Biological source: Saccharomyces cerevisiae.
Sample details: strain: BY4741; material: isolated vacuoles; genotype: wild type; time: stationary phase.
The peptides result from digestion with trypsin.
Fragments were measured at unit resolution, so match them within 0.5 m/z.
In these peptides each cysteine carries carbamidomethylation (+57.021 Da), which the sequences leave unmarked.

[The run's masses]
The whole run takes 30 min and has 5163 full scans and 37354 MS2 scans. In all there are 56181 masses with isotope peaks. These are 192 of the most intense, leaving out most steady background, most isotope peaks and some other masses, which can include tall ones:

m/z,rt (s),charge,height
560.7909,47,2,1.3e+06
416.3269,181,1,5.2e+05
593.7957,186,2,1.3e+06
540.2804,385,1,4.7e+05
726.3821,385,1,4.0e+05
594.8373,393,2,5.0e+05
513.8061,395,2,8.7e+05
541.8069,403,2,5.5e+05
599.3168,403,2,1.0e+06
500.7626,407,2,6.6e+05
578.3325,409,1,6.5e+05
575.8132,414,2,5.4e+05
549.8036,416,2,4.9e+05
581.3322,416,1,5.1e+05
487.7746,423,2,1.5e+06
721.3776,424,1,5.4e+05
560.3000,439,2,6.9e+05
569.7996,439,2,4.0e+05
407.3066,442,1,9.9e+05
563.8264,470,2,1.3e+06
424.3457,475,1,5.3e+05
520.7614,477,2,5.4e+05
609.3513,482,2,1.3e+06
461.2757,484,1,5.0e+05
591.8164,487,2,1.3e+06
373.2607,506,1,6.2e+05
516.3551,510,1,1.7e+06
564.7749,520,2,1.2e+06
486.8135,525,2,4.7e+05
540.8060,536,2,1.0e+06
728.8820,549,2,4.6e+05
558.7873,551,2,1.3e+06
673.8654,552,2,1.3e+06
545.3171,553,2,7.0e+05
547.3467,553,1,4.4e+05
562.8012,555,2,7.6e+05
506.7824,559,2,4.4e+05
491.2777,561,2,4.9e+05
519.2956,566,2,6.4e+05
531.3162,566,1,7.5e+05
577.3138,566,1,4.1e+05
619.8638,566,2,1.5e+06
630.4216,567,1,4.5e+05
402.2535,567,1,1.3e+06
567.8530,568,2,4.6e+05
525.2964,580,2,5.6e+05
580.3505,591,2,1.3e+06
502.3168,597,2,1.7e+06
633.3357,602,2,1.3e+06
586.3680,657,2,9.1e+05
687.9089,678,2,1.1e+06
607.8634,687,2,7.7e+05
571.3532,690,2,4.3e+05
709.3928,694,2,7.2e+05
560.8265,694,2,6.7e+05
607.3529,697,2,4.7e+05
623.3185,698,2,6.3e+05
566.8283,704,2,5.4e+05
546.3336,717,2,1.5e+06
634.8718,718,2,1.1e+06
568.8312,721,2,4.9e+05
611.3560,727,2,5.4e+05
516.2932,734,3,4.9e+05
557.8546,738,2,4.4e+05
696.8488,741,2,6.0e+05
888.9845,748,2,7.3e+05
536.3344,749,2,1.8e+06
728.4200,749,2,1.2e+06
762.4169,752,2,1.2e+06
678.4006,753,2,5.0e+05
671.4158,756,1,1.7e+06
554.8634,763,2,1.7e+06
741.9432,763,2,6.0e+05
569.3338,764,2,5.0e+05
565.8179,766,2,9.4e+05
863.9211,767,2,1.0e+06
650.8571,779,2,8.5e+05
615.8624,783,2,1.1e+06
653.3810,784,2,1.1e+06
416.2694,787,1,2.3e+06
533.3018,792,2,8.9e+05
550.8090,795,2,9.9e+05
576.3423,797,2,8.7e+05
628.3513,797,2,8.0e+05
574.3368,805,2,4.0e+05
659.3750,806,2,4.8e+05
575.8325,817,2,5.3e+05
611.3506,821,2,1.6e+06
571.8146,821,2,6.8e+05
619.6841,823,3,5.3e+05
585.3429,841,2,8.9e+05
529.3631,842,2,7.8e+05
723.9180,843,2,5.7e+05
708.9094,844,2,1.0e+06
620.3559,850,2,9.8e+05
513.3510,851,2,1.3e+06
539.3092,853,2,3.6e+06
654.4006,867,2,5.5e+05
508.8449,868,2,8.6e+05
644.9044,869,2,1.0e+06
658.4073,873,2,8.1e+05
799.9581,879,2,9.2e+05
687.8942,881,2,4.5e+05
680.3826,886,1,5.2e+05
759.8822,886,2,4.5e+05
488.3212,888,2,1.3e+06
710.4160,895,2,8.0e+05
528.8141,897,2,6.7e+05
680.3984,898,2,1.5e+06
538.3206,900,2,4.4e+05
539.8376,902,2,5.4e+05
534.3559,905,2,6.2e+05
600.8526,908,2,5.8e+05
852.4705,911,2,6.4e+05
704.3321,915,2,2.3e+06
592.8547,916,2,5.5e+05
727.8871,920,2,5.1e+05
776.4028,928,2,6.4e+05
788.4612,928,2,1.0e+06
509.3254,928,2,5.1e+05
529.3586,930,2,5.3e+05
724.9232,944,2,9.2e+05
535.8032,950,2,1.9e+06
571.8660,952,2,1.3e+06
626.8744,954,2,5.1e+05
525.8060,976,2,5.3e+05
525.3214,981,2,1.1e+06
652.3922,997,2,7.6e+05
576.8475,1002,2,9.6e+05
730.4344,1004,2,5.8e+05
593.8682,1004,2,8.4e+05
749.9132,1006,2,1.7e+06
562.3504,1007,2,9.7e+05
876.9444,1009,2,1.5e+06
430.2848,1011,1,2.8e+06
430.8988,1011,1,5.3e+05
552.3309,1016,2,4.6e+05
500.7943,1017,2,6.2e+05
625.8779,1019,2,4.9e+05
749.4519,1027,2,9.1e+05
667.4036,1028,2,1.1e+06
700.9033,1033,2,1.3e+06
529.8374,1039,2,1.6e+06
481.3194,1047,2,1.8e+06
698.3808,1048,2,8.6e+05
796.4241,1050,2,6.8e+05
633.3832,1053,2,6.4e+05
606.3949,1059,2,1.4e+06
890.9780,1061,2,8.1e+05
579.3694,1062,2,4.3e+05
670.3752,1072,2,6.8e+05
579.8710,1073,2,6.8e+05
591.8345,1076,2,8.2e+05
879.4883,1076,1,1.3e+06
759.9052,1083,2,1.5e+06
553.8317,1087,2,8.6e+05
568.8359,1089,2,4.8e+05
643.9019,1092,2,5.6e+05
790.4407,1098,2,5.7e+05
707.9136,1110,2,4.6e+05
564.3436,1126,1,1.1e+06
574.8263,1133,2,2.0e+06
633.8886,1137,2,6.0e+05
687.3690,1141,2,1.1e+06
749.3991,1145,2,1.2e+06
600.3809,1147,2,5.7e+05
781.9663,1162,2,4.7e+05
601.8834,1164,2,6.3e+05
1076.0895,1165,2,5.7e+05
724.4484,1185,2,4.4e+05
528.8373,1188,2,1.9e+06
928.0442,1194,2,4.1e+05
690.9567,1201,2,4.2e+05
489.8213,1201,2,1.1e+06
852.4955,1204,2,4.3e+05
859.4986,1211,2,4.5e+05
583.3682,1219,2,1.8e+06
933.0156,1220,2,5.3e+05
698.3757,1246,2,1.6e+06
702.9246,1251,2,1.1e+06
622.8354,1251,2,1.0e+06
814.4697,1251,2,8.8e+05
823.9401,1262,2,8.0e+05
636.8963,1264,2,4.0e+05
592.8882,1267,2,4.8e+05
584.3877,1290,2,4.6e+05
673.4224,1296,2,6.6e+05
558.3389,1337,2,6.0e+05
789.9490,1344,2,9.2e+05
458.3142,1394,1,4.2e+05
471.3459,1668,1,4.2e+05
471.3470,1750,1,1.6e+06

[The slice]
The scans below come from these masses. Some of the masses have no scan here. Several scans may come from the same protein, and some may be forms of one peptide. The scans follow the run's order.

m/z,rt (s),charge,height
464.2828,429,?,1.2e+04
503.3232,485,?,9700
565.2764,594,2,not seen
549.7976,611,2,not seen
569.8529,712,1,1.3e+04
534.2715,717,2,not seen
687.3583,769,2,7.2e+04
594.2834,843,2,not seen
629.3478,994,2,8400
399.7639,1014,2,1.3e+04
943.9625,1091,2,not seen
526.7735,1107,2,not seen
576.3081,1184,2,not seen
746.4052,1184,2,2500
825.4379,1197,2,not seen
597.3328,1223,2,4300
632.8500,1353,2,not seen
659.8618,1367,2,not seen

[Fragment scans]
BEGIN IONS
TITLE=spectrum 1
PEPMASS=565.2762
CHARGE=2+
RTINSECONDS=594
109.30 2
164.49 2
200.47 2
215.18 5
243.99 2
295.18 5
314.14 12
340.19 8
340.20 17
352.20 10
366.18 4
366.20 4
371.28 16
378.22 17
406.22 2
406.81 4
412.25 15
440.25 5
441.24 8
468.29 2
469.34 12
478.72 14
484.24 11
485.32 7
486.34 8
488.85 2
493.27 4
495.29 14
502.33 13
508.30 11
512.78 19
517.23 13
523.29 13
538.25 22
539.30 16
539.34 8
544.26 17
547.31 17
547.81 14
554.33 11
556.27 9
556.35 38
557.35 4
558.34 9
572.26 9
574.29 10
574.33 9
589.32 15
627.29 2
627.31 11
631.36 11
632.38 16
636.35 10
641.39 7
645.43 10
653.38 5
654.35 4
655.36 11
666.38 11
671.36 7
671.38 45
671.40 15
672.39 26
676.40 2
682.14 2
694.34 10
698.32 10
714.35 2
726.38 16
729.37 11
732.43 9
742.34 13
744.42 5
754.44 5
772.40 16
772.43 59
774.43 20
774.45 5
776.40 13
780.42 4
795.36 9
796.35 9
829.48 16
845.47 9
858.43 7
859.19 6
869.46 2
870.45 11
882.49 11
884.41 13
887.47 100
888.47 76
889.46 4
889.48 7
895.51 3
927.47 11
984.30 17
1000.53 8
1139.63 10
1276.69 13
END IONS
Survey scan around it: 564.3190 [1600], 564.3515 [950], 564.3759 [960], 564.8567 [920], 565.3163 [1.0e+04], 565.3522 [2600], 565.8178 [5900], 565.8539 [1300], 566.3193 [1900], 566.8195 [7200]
Sequence: EIDTDANVPR [99%]
Protein: ATP synthase subunit gamma, mitochondrial (ATP3, P38077)
Assignments:
215.18: a2
340.20: b3-H2O
371.28: y3
441.24: b4-H2O
468.29: y4-NH3
485.32: y4
574.29: b5
627.31: b6-H2O
645.43: b6
653.38: y6-H2O
671.38: y6
742.34: b7-NH3
754.44: y7-H2O
772.43: y7
858.43: b8
869.46: y8-H2O
870.45: y8-NH3
887.47: y8
927.47: a9
1000.53: y9

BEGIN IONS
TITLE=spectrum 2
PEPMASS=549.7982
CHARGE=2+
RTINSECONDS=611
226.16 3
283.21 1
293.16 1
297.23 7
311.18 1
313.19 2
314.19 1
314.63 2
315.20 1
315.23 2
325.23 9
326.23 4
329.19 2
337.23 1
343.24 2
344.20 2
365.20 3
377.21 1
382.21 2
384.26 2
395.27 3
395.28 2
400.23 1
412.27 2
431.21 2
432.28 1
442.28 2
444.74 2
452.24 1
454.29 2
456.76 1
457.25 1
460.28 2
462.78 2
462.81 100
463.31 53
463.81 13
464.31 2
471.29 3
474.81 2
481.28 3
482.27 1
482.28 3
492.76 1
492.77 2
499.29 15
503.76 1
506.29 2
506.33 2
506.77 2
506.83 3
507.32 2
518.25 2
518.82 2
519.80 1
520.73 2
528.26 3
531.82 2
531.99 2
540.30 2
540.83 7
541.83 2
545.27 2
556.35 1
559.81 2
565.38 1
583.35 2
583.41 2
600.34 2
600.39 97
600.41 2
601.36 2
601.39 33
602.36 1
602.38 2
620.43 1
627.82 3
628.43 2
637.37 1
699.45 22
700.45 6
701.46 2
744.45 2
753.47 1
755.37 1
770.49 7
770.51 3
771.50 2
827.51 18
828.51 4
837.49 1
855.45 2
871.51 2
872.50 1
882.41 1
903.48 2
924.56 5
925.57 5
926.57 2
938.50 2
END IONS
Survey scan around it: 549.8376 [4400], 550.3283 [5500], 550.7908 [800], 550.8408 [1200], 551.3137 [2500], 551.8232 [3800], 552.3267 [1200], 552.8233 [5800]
Sequence: SSPGAVPNTIR [90%]
Protein: Dolichyl-diphosphooligosaccharide--protein glycosyltransferase subunit WBP1 (WBP1, P33767)
Assignments:
329.19: b4
382.21: b5-H2O
462.81: y9 2+
471.29: a6
481.28: b6-H2O
499.29: b6
506.33: y10 2+
540.83: precursor-H2O 2+
600.39: y5
699.45: y6
700.45: y6 M+1
770.49: y7
827.51: y8
828.51: y8 M+1

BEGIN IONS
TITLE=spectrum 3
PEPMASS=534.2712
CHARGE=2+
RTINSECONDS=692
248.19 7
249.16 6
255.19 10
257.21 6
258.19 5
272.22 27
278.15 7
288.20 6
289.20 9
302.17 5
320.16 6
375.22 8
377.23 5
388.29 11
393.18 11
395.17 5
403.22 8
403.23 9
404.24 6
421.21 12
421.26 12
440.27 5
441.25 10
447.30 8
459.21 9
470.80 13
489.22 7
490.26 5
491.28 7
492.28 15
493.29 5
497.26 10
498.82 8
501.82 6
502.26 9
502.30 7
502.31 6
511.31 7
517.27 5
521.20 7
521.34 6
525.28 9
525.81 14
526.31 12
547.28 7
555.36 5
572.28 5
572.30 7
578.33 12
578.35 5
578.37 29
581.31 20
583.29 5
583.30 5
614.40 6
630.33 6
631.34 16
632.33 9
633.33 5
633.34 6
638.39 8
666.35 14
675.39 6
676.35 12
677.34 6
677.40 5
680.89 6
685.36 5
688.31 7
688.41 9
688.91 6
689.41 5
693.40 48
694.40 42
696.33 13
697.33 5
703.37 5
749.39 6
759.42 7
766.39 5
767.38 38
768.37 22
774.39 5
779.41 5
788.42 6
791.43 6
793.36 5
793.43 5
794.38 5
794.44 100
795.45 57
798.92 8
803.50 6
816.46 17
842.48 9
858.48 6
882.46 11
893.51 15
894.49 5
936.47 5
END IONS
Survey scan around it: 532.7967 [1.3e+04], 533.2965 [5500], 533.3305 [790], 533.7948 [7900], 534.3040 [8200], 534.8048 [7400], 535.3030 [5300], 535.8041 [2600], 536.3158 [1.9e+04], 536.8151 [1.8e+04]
Sequence: SSVTDGFVQK [99%]
Protein: Intermembrane lipid transfer protein VPS13 (VPS13, Q07878)
Assignments:
375.22: b4
521.34: y4
525.28: precursor-H2O 2+
547.28: b6
578.37: y5
666.35: a7
675.39: y6-H2O
676.35: b7-H2O or y6-NH3
693.40: y6
793.43: b8
794.44: y7
795.45: y7 M+1
893.51: y8
894.49: y8 M+1

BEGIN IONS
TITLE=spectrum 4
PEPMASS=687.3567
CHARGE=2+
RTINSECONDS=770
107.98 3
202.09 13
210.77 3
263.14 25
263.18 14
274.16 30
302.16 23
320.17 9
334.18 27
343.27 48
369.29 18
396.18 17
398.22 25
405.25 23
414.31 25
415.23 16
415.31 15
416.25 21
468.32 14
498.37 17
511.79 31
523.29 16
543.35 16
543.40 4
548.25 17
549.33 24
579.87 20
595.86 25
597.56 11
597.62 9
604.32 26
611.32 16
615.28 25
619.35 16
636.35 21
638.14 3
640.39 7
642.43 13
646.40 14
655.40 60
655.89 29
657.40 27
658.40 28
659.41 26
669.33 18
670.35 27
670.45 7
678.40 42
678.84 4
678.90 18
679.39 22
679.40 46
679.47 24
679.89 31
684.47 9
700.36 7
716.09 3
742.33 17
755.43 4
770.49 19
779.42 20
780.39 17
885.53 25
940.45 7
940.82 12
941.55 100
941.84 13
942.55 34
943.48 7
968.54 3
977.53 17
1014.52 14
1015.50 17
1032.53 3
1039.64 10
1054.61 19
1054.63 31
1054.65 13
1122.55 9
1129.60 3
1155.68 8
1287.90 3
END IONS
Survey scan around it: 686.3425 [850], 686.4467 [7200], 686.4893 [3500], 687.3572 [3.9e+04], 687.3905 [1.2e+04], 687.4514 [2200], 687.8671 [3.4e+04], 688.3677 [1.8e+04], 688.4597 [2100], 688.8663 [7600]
Sequence: AM(ox)TLGNINEAPVK [99%]
Protein: Intermembrane lipid transfer protein VPS13 (VPS13, Q07878)
Assignments:
302.16: b3-H2O
320.17: b3
343.27: y3
405.25: a4
414.31: y4
543.35: y5
604.32: b6
640.39: y6-NH3
657.40: y6
678.40: precursor-H2O 2+
700.36: b7-NH3
770.49: y7
941.55: y9
1014.52: b10-NH3
1054.63: y10
1155.68: y11

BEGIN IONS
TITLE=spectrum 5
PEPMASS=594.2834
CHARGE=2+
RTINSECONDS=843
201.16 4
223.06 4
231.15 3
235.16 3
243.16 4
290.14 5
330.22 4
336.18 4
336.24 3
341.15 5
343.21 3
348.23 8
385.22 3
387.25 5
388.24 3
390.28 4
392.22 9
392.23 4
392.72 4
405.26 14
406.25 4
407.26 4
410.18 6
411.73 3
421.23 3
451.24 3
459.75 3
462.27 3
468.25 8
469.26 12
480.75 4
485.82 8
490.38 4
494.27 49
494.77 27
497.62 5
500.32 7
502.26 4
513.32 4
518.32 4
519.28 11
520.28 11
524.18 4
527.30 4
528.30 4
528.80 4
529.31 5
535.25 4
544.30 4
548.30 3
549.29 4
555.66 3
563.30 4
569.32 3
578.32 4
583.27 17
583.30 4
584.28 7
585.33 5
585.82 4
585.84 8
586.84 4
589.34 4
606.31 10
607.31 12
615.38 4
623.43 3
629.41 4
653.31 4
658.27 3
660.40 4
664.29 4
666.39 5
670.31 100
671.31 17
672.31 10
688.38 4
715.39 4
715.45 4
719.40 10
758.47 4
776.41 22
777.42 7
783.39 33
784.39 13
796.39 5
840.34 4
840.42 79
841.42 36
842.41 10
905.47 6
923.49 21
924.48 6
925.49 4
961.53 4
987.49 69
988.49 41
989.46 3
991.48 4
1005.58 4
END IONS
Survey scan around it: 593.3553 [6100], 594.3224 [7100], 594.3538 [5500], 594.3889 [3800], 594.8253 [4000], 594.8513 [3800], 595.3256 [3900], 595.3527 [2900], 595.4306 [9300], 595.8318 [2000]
Sequence: TVFGLSDSM(ox)SK [99%]
Protein: Intermembrane lipid transfer protein VPS13 (VPS13, Q07878)
Assignments:
201.16: b2
330.22: b3-H2O
348.23: b3
387.25: b4-H2O
392.22: y7 2+
405.26: b4
406.25: b4 M+1
451.24: y4-NH3
468.25: y4
494.27: y9 2+
500.32: b5-H2O
518.32: b5
583.27: y5
653.31: y6-NH3
670.31: y6
671.31: y6 M+1
783.39: y7
784.39: y7 M+1
840.42: y8
841.42: y8 M+1
987.49: y9
988.49: y9 M+1

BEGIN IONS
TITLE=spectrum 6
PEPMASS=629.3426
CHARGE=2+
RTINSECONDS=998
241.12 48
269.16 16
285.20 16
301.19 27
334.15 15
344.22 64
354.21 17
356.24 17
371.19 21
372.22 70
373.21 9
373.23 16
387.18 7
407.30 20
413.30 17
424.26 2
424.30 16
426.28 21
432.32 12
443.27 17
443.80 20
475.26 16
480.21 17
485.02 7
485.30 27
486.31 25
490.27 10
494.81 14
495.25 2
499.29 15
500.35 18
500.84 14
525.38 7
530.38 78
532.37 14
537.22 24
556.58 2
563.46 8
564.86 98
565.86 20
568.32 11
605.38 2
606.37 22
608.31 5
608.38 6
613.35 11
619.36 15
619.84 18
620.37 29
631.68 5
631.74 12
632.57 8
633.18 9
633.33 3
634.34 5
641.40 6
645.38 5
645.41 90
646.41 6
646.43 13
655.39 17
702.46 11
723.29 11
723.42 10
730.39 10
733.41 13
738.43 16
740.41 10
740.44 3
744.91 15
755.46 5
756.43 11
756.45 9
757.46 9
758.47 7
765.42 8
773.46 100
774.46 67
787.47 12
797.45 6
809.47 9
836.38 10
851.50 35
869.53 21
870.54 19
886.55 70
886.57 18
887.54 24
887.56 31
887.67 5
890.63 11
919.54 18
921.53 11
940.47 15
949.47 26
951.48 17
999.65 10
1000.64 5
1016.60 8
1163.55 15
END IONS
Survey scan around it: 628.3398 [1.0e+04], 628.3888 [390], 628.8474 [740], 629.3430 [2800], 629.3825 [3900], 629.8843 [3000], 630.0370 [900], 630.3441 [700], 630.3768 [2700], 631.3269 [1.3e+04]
Sequence: (ac)-SEILQDVQRK [99%]
Protein: Signal peptidase complex subunit 1 (SPC1, P46965)
Assignments:
241.12: b2-H2O
285.20: y2-H2O
344.22: a3
354.21: b3-H2O
372.22: b3
373.21: b3 M+1
387.18: y6 2+
413.30: y3-H2O
443.80: y7 2+
485.30: b4
500.35: y8 2+
530.38: y4
564.86: y9 2+
613.35: b5
620.37: precursor-H2O 2+
645.41: y5
646.41: y5 M+1
755.46: y6-H2O
756.43: y6-NH3
773.46: y6
809.47: b7-H2O
869.53: y7-NH3
886.55: y7
999.65: y8
1000.64: y8 M+1

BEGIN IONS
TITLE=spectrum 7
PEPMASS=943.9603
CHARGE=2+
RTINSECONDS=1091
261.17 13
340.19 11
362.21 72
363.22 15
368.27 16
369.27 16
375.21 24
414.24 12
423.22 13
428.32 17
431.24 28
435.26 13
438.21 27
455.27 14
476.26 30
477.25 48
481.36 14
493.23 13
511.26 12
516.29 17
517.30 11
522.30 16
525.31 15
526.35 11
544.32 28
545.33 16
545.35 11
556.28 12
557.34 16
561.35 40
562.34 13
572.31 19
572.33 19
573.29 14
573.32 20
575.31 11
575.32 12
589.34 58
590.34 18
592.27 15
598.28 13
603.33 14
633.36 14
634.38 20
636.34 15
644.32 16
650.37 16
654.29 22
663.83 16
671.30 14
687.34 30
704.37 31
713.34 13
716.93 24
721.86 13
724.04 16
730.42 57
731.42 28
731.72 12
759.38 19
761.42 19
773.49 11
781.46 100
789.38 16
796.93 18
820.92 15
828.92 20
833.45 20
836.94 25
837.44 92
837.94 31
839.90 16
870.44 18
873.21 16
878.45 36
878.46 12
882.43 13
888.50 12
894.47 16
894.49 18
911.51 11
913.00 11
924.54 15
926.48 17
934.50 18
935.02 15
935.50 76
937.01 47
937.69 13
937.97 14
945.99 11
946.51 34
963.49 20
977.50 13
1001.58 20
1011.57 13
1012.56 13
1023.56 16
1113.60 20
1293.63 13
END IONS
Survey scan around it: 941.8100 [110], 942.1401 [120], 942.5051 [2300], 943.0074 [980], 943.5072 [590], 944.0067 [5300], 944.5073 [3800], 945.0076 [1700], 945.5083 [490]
Sequence: TIM(ox)NIDATTEGENLHVL [99%]
Protein: Intermembrane lipid transfer protein VPS13 (VPS13, Q07878)
Assignments:
362.21: b3
363.22: b3 M+1
368.27: y3
476.26: b4
481.36: y4
561.35: a5
572.33: b5-NH3
589.34: b5
590.34: b5 M+1
687.34: b6-NH3
704.37: b6
781.46: y7
836.94: y15 2+
878.45: b16 2+
935.02: precursor-H2O 2+
977.50: b9
1011.57: y9

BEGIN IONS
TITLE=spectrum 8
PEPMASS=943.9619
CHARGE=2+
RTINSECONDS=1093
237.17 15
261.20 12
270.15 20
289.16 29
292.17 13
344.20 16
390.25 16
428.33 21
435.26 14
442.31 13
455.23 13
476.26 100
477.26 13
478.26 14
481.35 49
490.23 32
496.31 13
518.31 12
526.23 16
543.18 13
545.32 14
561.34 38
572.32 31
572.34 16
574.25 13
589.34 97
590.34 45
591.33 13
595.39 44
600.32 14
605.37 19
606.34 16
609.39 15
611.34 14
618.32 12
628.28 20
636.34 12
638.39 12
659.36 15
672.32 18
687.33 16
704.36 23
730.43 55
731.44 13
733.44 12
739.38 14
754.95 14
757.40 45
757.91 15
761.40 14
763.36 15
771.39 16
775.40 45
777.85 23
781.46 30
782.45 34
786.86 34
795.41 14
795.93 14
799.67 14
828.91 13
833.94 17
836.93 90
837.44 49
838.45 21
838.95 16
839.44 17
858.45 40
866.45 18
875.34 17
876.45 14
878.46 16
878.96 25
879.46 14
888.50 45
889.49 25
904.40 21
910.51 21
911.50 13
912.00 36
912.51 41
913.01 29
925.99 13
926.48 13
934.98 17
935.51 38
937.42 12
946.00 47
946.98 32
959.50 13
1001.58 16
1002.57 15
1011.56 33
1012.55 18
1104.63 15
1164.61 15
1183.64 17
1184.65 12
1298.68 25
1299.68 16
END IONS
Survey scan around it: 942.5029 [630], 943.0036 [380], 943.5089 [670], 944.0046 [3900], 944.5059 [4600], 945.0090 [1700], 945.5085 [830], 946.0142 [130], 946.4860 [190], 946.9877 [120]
Same precursor as scan 7 and at about the same time. The peaks in common include that scan's b4, b5, b6, y4, y7, y9 and y15 2+.
Sequence: TIM(ox)NIDATTEGENLHVL [99%]
Protein: Intermembrane lipid transfer protein VPS13 (VPS13, Q07878)
Assignments:
344.20: b3-H2O
476.26: b4
477.26: b4 M+1
481.35: y4
561.34: a5
572.32: b5-NH3
589.34: b5
590.34: b5 M+1
595.39: y5
687.33: b6-NH3
704.36: b6
757.40: b7-H2O
763.36: y14 2+ or y7-H2O
775.40: b7
781.46: y7
836.93: y15 2+
858.45: b8-H2O
910.51: y8
911.50: y8 M+1
934.98: precursor-H2O 2+
959.50: b9-H2O
1011.56: y9
1012.55: y9 M+1
1183.64: y11
1184.65: y11 M+1
1298.68: y12
1299.68: y12 M+1

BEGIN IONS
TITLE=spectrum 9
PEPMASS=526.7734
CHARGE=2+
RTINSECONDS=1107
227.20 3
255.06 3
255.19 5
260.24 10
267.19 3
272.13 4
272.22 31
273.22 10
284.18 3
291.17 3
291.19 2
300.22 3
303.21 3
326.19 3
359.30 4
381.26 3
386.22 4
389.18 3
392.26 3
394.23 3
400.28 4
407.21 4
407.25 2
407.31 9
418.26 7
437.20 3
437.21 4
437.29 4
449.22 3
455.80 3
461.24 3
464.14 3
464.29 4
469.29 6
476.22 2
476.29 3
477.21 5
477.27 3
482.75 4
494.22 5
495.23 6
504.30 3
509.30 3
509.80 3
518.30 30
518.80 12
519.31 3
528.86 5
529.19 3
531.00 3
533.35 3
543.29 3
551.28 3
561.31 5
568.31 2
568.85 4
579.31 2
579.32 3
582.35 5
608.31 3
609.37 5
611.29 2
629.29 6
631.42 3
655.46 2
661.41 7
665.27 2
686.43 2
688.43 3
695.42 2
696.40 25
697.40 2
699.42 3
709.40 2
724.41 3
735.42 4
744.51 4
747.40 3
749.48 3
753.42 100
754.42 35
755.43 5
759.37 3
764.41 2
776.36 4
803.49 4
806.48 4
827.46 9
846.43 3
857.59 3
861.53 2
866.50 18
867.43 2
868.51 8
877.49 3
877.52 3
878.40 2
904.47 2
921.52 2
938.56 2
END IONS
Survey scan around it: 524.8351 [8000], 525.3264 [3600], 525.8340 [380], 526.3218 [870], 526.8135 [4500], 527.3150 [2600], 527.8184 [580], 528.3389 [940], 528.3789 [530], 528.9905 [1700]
Sequence: WIGSSDFLK [99%]
Protein: Dolichyl-diphosphooligosaccharide--protein glycosyltransferase subunit WBP1 (WBP1, P33767)
Assignments:
260.24: y2
272.22: a2
300.22: b2
407.31: y3
504.30: y4-H2O
609.37: y5
696.40: y6
697.40: y6 M+1
735.42: y7-H2O
753.42: y7
754.42: y7 M+1
866.50: y8
867.43: y8 M+1

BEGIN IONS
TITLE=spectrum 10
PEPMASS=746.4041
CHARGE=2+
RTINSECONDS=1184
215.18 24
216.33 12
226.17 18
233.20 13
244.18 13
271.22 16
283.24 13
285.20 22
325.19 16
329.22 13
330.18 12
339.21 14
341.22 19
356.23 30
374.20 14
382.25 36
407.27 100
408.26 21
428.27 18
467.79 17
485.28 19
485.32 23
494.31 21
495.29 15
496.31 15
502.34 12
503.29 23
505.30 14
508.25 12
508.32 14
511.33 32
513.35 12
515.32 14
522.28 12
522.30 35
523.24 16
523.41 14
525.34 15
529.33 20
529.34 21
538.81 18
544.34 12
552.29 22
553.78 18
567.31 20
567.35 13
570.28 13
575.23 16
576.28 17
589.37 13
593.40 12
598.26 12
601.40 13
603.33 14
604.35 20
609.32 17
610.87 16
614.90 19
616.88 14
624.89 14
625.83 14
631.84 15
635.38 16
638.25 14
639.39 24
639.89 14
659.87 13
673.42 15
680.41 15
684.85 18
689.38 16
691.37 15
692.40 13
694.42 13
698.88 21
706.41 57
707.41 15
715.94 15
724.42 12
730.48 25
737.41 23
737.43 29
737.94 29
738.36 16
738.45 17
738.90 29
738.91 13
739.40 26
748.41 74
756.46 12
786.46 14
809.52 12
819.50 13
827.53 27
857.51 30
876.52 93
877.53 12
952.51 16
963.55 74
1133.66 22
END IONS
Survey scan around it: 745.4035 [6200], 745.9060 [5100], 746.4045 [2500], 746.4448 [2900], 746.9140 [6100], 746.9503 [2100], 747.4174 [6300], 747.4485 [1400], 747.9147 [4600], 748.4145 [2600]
Sequence: TLGSGLSGIALDPYK [99%]
Protein: Intermembrane lipid transfer protein VPS13 (VPS13, Q07878)
Assignments:
215.18: b2
244.18: a3
341.22: b4-H2O
407.27: y3
408.26: y3 M+1
505.30: y4-NH3
511.33: b6-H2O
522.30: y4
523.24: y4 M+1
529.34: b6
635.38: y5
673.42: b8
689.38: y6-NH3
706.41: y6
707.41: y6 M+1
737.43: precursor-H2O 2+
786.46: b9
819.50: y7
857.51: b10
876.52: y8
877.53: y8 M+1
963.55: y9
1133.66: y11

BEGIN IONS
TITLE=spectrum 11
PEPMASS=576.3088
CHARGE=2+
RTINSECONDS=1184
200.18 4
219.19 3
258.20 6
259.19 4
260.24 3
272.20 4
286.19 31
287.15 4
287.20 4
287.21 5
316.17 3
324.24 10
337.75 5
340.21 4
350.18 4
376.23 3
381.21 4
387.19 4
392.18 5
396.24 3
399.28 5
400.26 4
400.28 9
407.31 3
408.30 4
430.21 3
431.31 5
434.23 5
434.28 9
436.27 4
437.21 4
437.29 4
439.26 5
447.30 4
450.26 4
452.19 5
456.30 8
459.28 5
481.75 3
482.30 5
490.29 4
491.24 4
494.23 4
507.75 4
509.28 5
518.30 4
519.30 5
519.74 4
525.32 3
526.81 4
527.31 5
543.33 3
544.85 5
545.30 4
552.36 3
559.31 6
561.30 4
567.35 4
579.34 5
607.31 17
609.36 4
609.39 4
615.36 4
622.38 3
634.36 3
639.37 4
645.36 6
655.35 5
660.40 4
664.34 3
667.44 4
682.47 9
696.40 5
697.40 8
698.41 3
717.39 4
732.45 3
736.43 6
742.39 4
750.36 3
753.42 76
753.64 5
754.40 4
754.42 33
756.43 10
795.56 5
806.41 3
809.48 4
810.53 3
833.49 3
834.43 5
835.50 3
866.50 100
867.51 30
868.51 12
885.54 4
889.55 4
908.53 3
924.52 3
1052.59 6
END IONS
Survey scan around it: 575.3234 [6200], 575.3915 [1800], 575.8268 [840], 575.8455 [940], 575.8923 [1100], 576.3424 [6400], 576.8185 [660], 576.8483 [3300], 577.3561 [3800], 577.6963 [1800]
Relative to scan 9, the neutral mass is about 99.07 Da heavier. Recurring here: scan 9's y2, y3, y5, y6, y7 and y8. Shifted by that mass: scan 9's b2 to 399.28 (b3 here).
Sequence: VWIGSSDFLK [99%]
Protein: Dolichyl-diphosphooligosaccharide--protein glycosyltransferase subunit WBP1 (WBP1, P33767)
Assignments:
258.20: a2
260.24: y2
286.19: b2
381.21: b3-H2O
399.28: b3
407.31: y3
456.30: b4
525.32: b5-H2O
543.33: b5
609.39: y5
696.40: y6
736.43: y7-NH3
753.42: y7
866.50: y8
867.51: y8 M+1
1052.59: y9

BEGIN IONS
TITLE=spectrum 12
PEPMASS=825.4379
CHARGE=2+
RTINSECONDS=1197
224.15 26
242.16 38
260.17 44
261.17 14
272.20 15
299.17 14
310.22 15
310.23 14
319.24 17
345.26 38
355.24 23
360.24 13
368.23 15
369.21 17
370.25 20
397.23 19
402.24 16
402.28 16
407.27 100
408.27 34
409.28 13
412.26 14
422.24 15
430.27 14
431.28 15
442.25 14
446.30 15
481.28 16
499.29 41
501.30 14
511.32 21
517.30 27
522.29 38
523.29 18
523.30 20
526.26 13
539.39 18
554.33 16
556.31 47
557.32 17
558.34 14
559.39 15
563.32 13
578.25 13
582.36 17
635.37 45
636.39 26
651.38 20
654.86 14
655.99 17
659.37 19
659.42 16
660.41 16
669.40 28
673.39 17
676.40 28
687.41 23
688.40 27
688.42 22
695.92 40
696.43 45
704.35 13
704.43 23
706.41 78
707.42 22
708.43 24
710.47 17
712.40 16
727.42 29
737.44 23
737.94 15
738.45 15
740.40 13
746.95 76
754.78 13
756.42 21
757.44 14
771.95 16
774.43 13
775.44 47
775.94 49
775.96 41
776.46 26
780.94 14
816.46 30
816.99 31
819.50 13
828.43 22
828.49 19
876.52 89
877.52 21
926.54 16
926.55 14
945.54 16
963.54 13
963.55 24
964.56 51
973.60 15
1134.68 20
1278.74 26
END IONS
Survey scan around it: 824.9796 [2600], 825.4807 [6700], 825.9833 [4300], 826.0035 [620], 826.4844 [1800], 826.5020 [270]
Compared with scan 10, the neutral mass is about 158.07 Da heavier. Shared peaks include that scan's y3, y4, y5, y6, y7, y8 and y9. Moved by the same mass: that scan's b6 to 687.41 (b8 here).
Sequence: ASTLGSGLSGIALDPYK [99%]
Protein: Intermembrane lipid transfer protein VPS13 (VPS13, Q07878)
Assignments:
242.16: b3-H2O
260.17: b3
310.22: y2
345.26: a4
355.24: b4-H2O
402.28: a5
407.27: y3
408.27: y3 M+1
412.26: b5-H2O
430.27: b5
499.29: b6-H2O
517.30: b6
522.29: y4
556.31: b7-H2O
557.32: b7-H2O M+1
635.37: y5
669.40: b8-H2O
687.41: b8
688.40: y6-H2O
695.92: y14 2+
706.41: y6
707.42: y6 M+1
756.42: b9-H2O
774.43: b9
816.46: precursor-H2O 2+
819.50: y7
876.52: y8
877.52: y8 M+1
926.54: b11-H2O
945.54: y9-H2O
963.55: y9

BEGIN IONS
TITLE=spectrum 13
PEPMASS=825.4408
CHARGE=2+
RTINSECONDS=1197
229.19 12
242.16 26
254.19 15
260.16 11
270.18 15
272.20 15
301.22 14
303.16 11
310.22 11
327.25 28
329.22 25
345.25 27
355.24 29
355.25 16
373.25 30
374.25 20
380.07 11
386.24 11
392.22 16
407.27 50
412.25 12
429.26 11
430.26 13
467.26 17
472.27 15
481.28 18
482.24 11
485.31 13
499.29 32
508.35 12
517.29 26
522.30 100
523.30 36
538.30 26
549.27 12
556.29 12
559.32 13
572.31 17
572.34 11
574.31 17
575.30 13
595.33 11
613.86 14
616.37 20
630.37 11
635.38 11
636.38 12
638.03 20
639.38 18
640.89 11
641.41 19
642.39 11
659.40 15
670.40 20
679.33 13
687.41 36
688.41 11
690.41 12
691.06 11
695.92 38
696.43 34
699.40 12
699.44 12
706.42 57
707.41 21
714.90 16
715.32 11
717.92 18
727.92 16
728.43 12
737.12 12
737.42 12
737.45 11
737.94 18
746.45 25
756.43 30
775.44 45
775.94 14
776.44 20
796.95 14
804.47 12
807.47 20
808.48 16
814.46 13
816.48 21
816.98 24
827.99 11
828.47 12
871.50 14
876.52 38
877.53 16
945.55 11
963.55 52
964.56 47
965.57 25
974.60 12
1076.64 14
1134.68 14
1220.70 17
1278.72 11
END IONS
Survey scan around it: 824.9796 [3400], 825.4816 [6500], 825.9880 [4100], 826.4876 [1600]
The same precursor as scan 12 and at about the same time. The peaks in common include scan 12's y2, y3, y4, y5, y6, y8, y9 and y14 2+.
Sequence: ASTLGSGLSGIALDPYK [99%]
Protein: Intermembrane lipid transfer protein VPS13 (VPS13, Q07878)
Assignments:
242.16: b3-H2O
260.16: b3
310.22: y2
345.25: a4
355.24: b4-H2O
373.25: b4
407.27: y3
412.25: b5-H2O
430.26: b5
499.29: b6-H2O
517.29: b6
522.30: y4
523.30: y4 M+1
556.29: b7-H2O
574.31: b7
635.38: y5
639.38: y13 2+
687.41: b8
695.92: y14 2+
706.42: y6
707.41: y6 M+1
746.45: y15 2+ or a9
756.43: b9-H2O
816.48: precursor-H2O 2+
876.52: y8
877.53: y8 M+1
945.55: y9-H2O
963.55: y9
1076.64: y10
1220.70: y12

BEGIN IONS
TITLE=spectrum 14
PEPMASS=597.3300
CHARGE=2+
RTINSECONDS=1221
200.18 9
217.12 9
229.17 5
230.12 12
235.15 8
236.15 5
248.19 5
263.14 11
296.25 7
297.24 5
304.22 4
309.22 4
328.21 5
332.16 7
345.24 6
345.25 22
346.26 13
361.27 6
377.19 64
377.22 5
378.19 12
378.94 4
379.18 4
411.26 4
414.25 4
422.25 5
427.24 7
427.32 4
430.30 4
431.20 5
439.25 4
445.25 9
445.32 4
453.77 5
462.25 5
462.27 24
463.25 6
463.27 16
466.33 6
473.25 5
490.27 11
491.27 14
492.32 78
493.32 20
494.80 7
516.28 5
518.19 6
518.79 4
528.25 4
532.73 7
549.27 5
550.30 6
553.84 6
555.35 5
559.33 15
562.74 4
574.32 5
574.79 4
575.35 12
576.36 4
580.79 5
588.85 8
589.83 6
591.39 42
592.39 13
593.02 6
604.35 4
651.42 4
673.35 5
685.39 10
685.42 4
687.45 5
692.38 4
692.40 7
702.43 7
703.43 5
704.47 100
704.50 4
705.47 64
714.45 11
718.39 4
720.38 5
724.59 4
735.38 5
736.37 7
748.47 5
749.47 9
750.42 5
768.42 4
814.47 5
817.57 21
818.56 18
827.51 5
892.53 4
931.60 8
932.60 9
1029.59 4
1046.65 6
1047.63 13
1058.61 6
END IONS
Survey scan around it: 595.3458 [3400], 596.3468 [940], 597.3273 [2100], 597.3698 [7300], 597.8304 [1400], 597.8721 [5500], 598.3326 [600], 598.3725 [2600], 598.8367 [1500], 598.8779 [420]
Sequence: FDNIIVFPTK [99%]
Protein: Dolichyl-diphosphooligosaccharide--protein glycosyltransferase subunit WBP1 (WBP1, P33767)
Assignments:
230.12: y2-H2O
235.15: a2
248.19: y2
263.14: b2
328.21: y3-NH3
345.25: y3
377.19: b3
462.27: a4
473.25: b4-NH3
490.27: b4
492.32: y4
493.32: y4 M+1
574.32: y5-NH3
575.35: a5
591.39: y5
592.39: y5 M+1
685.39: b6-NH3
687.45: y6-NH3
702.43: b6
704.47: y6
817.57: y7
931.60: y8
1046.65: y9
1047.63: b9

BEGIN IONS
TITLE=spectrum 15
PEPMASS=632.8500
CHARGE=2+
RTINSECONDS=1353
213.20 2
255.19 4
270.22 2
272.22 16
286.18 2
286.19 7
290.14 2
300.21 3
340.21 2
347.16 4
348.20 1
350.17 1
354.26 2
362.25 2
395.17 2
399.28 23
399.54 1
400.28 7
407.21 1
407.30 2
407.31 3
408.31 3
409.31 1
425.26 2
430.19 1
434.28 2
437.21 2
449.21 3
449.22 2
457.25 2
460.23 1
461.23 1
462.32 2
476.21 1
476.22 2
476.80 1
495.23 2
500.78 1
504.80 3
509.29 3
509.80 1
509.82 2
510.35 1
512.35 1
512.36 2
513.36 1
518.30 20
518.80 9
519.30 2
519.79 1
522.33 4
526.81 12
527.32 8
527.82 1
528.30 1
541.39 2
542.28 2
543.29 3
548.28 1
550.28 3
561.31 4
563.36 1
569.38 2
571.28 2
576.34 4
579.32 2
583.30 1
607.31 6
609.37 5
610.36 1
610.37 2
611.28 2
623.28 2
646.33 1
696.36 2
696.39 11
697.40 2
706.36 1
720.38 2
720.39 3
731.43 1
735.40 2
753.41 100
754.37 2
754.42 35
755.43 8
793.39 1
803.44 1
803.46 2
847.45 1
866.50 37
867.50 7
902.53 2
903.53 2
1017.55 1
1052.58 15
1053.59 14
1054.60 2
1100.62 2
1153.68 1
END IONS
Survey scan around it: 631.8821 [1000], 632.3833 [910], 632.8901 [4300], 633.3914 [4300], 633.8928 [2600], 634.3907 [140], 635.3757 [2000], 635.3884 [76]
Relative to scan 11, the neutral mass is about 113.08 Da heavier. Shared peaks include scan 11's y3, y5, y6, y7, y8 and y9. Shifted by that mass: scan 11's b2 to 399.28 (b3 here), b3 to 512.36 (b4 here), b4 to 569.38 (b5 here).
Sequence: LVWIGSSDFLK [99%]
Protein: Dolichyl-diphosphooligosaccharide--protein glycosyltransferase subunit WBP1 (WBP1, P33767)
Assignments:
213.20: b2
399.28: b3
407.31: y3
512.36: b4
522.33: y4
526.81: y9 2+
569.38: b5
576.34: y10 2+
609.37: y5
610.36: y5 M+1
696.39: y6
697.40: y6 M+1
735.40: y7-H2O
753.41: y7
754.37: y7 M+1
866.50: y8
867.50: y8 M+1
1052.58: y9

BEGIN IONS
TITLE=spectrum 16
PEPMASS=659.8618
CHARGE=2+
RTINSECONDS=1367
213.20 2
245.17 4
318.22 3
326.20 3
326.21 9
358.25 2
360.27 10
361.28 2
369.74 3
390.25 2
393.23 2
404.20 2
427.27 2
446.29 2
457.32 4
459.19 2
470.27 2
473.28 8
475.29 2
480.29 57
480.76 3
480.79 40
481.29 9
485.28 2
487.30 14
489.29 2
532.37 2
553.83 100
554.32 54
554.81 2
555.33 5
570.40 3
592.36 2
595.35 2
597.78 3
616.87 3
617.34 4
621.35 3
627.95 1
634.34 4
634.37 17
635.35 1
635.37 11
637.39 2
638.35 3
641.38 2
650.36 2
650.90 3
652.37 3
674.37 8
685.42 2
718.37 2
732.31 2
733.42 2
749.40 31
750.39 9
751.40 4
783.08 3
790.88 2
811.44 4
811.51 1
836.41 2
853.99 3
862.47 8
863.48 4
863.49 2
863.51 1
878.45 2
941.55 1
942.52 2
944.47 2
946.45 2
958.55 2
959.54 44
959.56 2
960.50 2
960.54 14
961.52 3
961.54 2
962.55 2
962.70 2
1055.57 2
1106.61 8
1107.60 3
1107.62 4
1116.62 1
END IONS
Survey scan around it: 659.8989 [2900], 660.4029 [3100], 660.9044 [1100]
Sequence: LVFPIDFPSQR [99%]
Protein: Signal peptidase complex subunit 1 (SPC1, P46965)
Assignments:
213.20: b2
360.27: b3
361.28: b3 M+1
390.25: y3
457.32: b4
470.27: y4-NH3
480.29: y8 2+
487.30: y4
553.83: y9 2+
570.40: b5
617.34: y5-NH3
634.37: y5
635.35: y5 M+1
650.90: precursor-H2O 2+
732.31: y6-NH3
749.40: y6
750.39: y6 M+1
862.47: y7
863.48: y7 M+1
942.52: y8-NH3
959.54: y8
1106.61: y9
1107.60: y9 M+1

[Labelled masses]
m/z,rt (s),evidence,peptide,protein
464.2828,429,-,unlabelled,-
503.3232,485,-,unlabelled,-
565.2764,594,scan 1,EIDTDANVPR,ATP3
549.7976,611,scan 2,SSPGAVPNTIR,WBP1
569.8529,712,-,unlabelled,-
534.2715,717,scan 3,SSVTDGFVQK,VPS13
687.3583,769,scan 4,AM(ox)TLGNINEAPVK,VPS13
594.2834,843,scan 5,TVFGLSDSM(ox)SK,VPS13
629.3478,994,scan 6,(ac)-SEILQDVQRK,SPC1
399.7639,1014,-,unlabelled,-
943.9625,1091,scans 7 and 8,TIM(ox)NIDATTEGENLHVL,VPS13
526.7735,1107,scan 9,WIGSSDFLK,WBP1
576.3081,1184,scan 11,VWIGSSDFLK,WBP1
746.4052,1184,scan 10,TLGSGLSGIALDPYK,VPS13
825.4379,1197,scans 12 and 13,ASTLGSGLSGIALDPYK,VPS13
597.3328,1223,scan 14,FDNIIVFPTK,WBP1
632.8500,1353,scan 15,LVWIGSSDFLK,WBP1
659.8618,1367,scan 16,LVFPIDFPSQR,SPC1

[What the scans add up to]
- Scans 2, 9, 11, 14 and 15: 5 peptides of Dolichyl-diphosphooligosaccharide--protein glycosyltransferase subunit WBP1 (WBP1, P33767). These scans cover residues 76-85, 113-123 and 229-239 of its 430 residues.
- Scans 3, 4, 5, 7, 8, 10, 12 and 13: 6 peptides of Intermembrane lipid transfer protein VPS13 (VPS13, Q07878). These scans cover residues 1940-1956, 2566-2575, 2787-2799, 2890-2900 and 2943-2959 of its 3144 residues.
- Scans 6 and 16: 2 peptides of Signal peptidase complex subunit 1 (SPC1, P46965). These scans cover residues 2-22 of its 94 residues.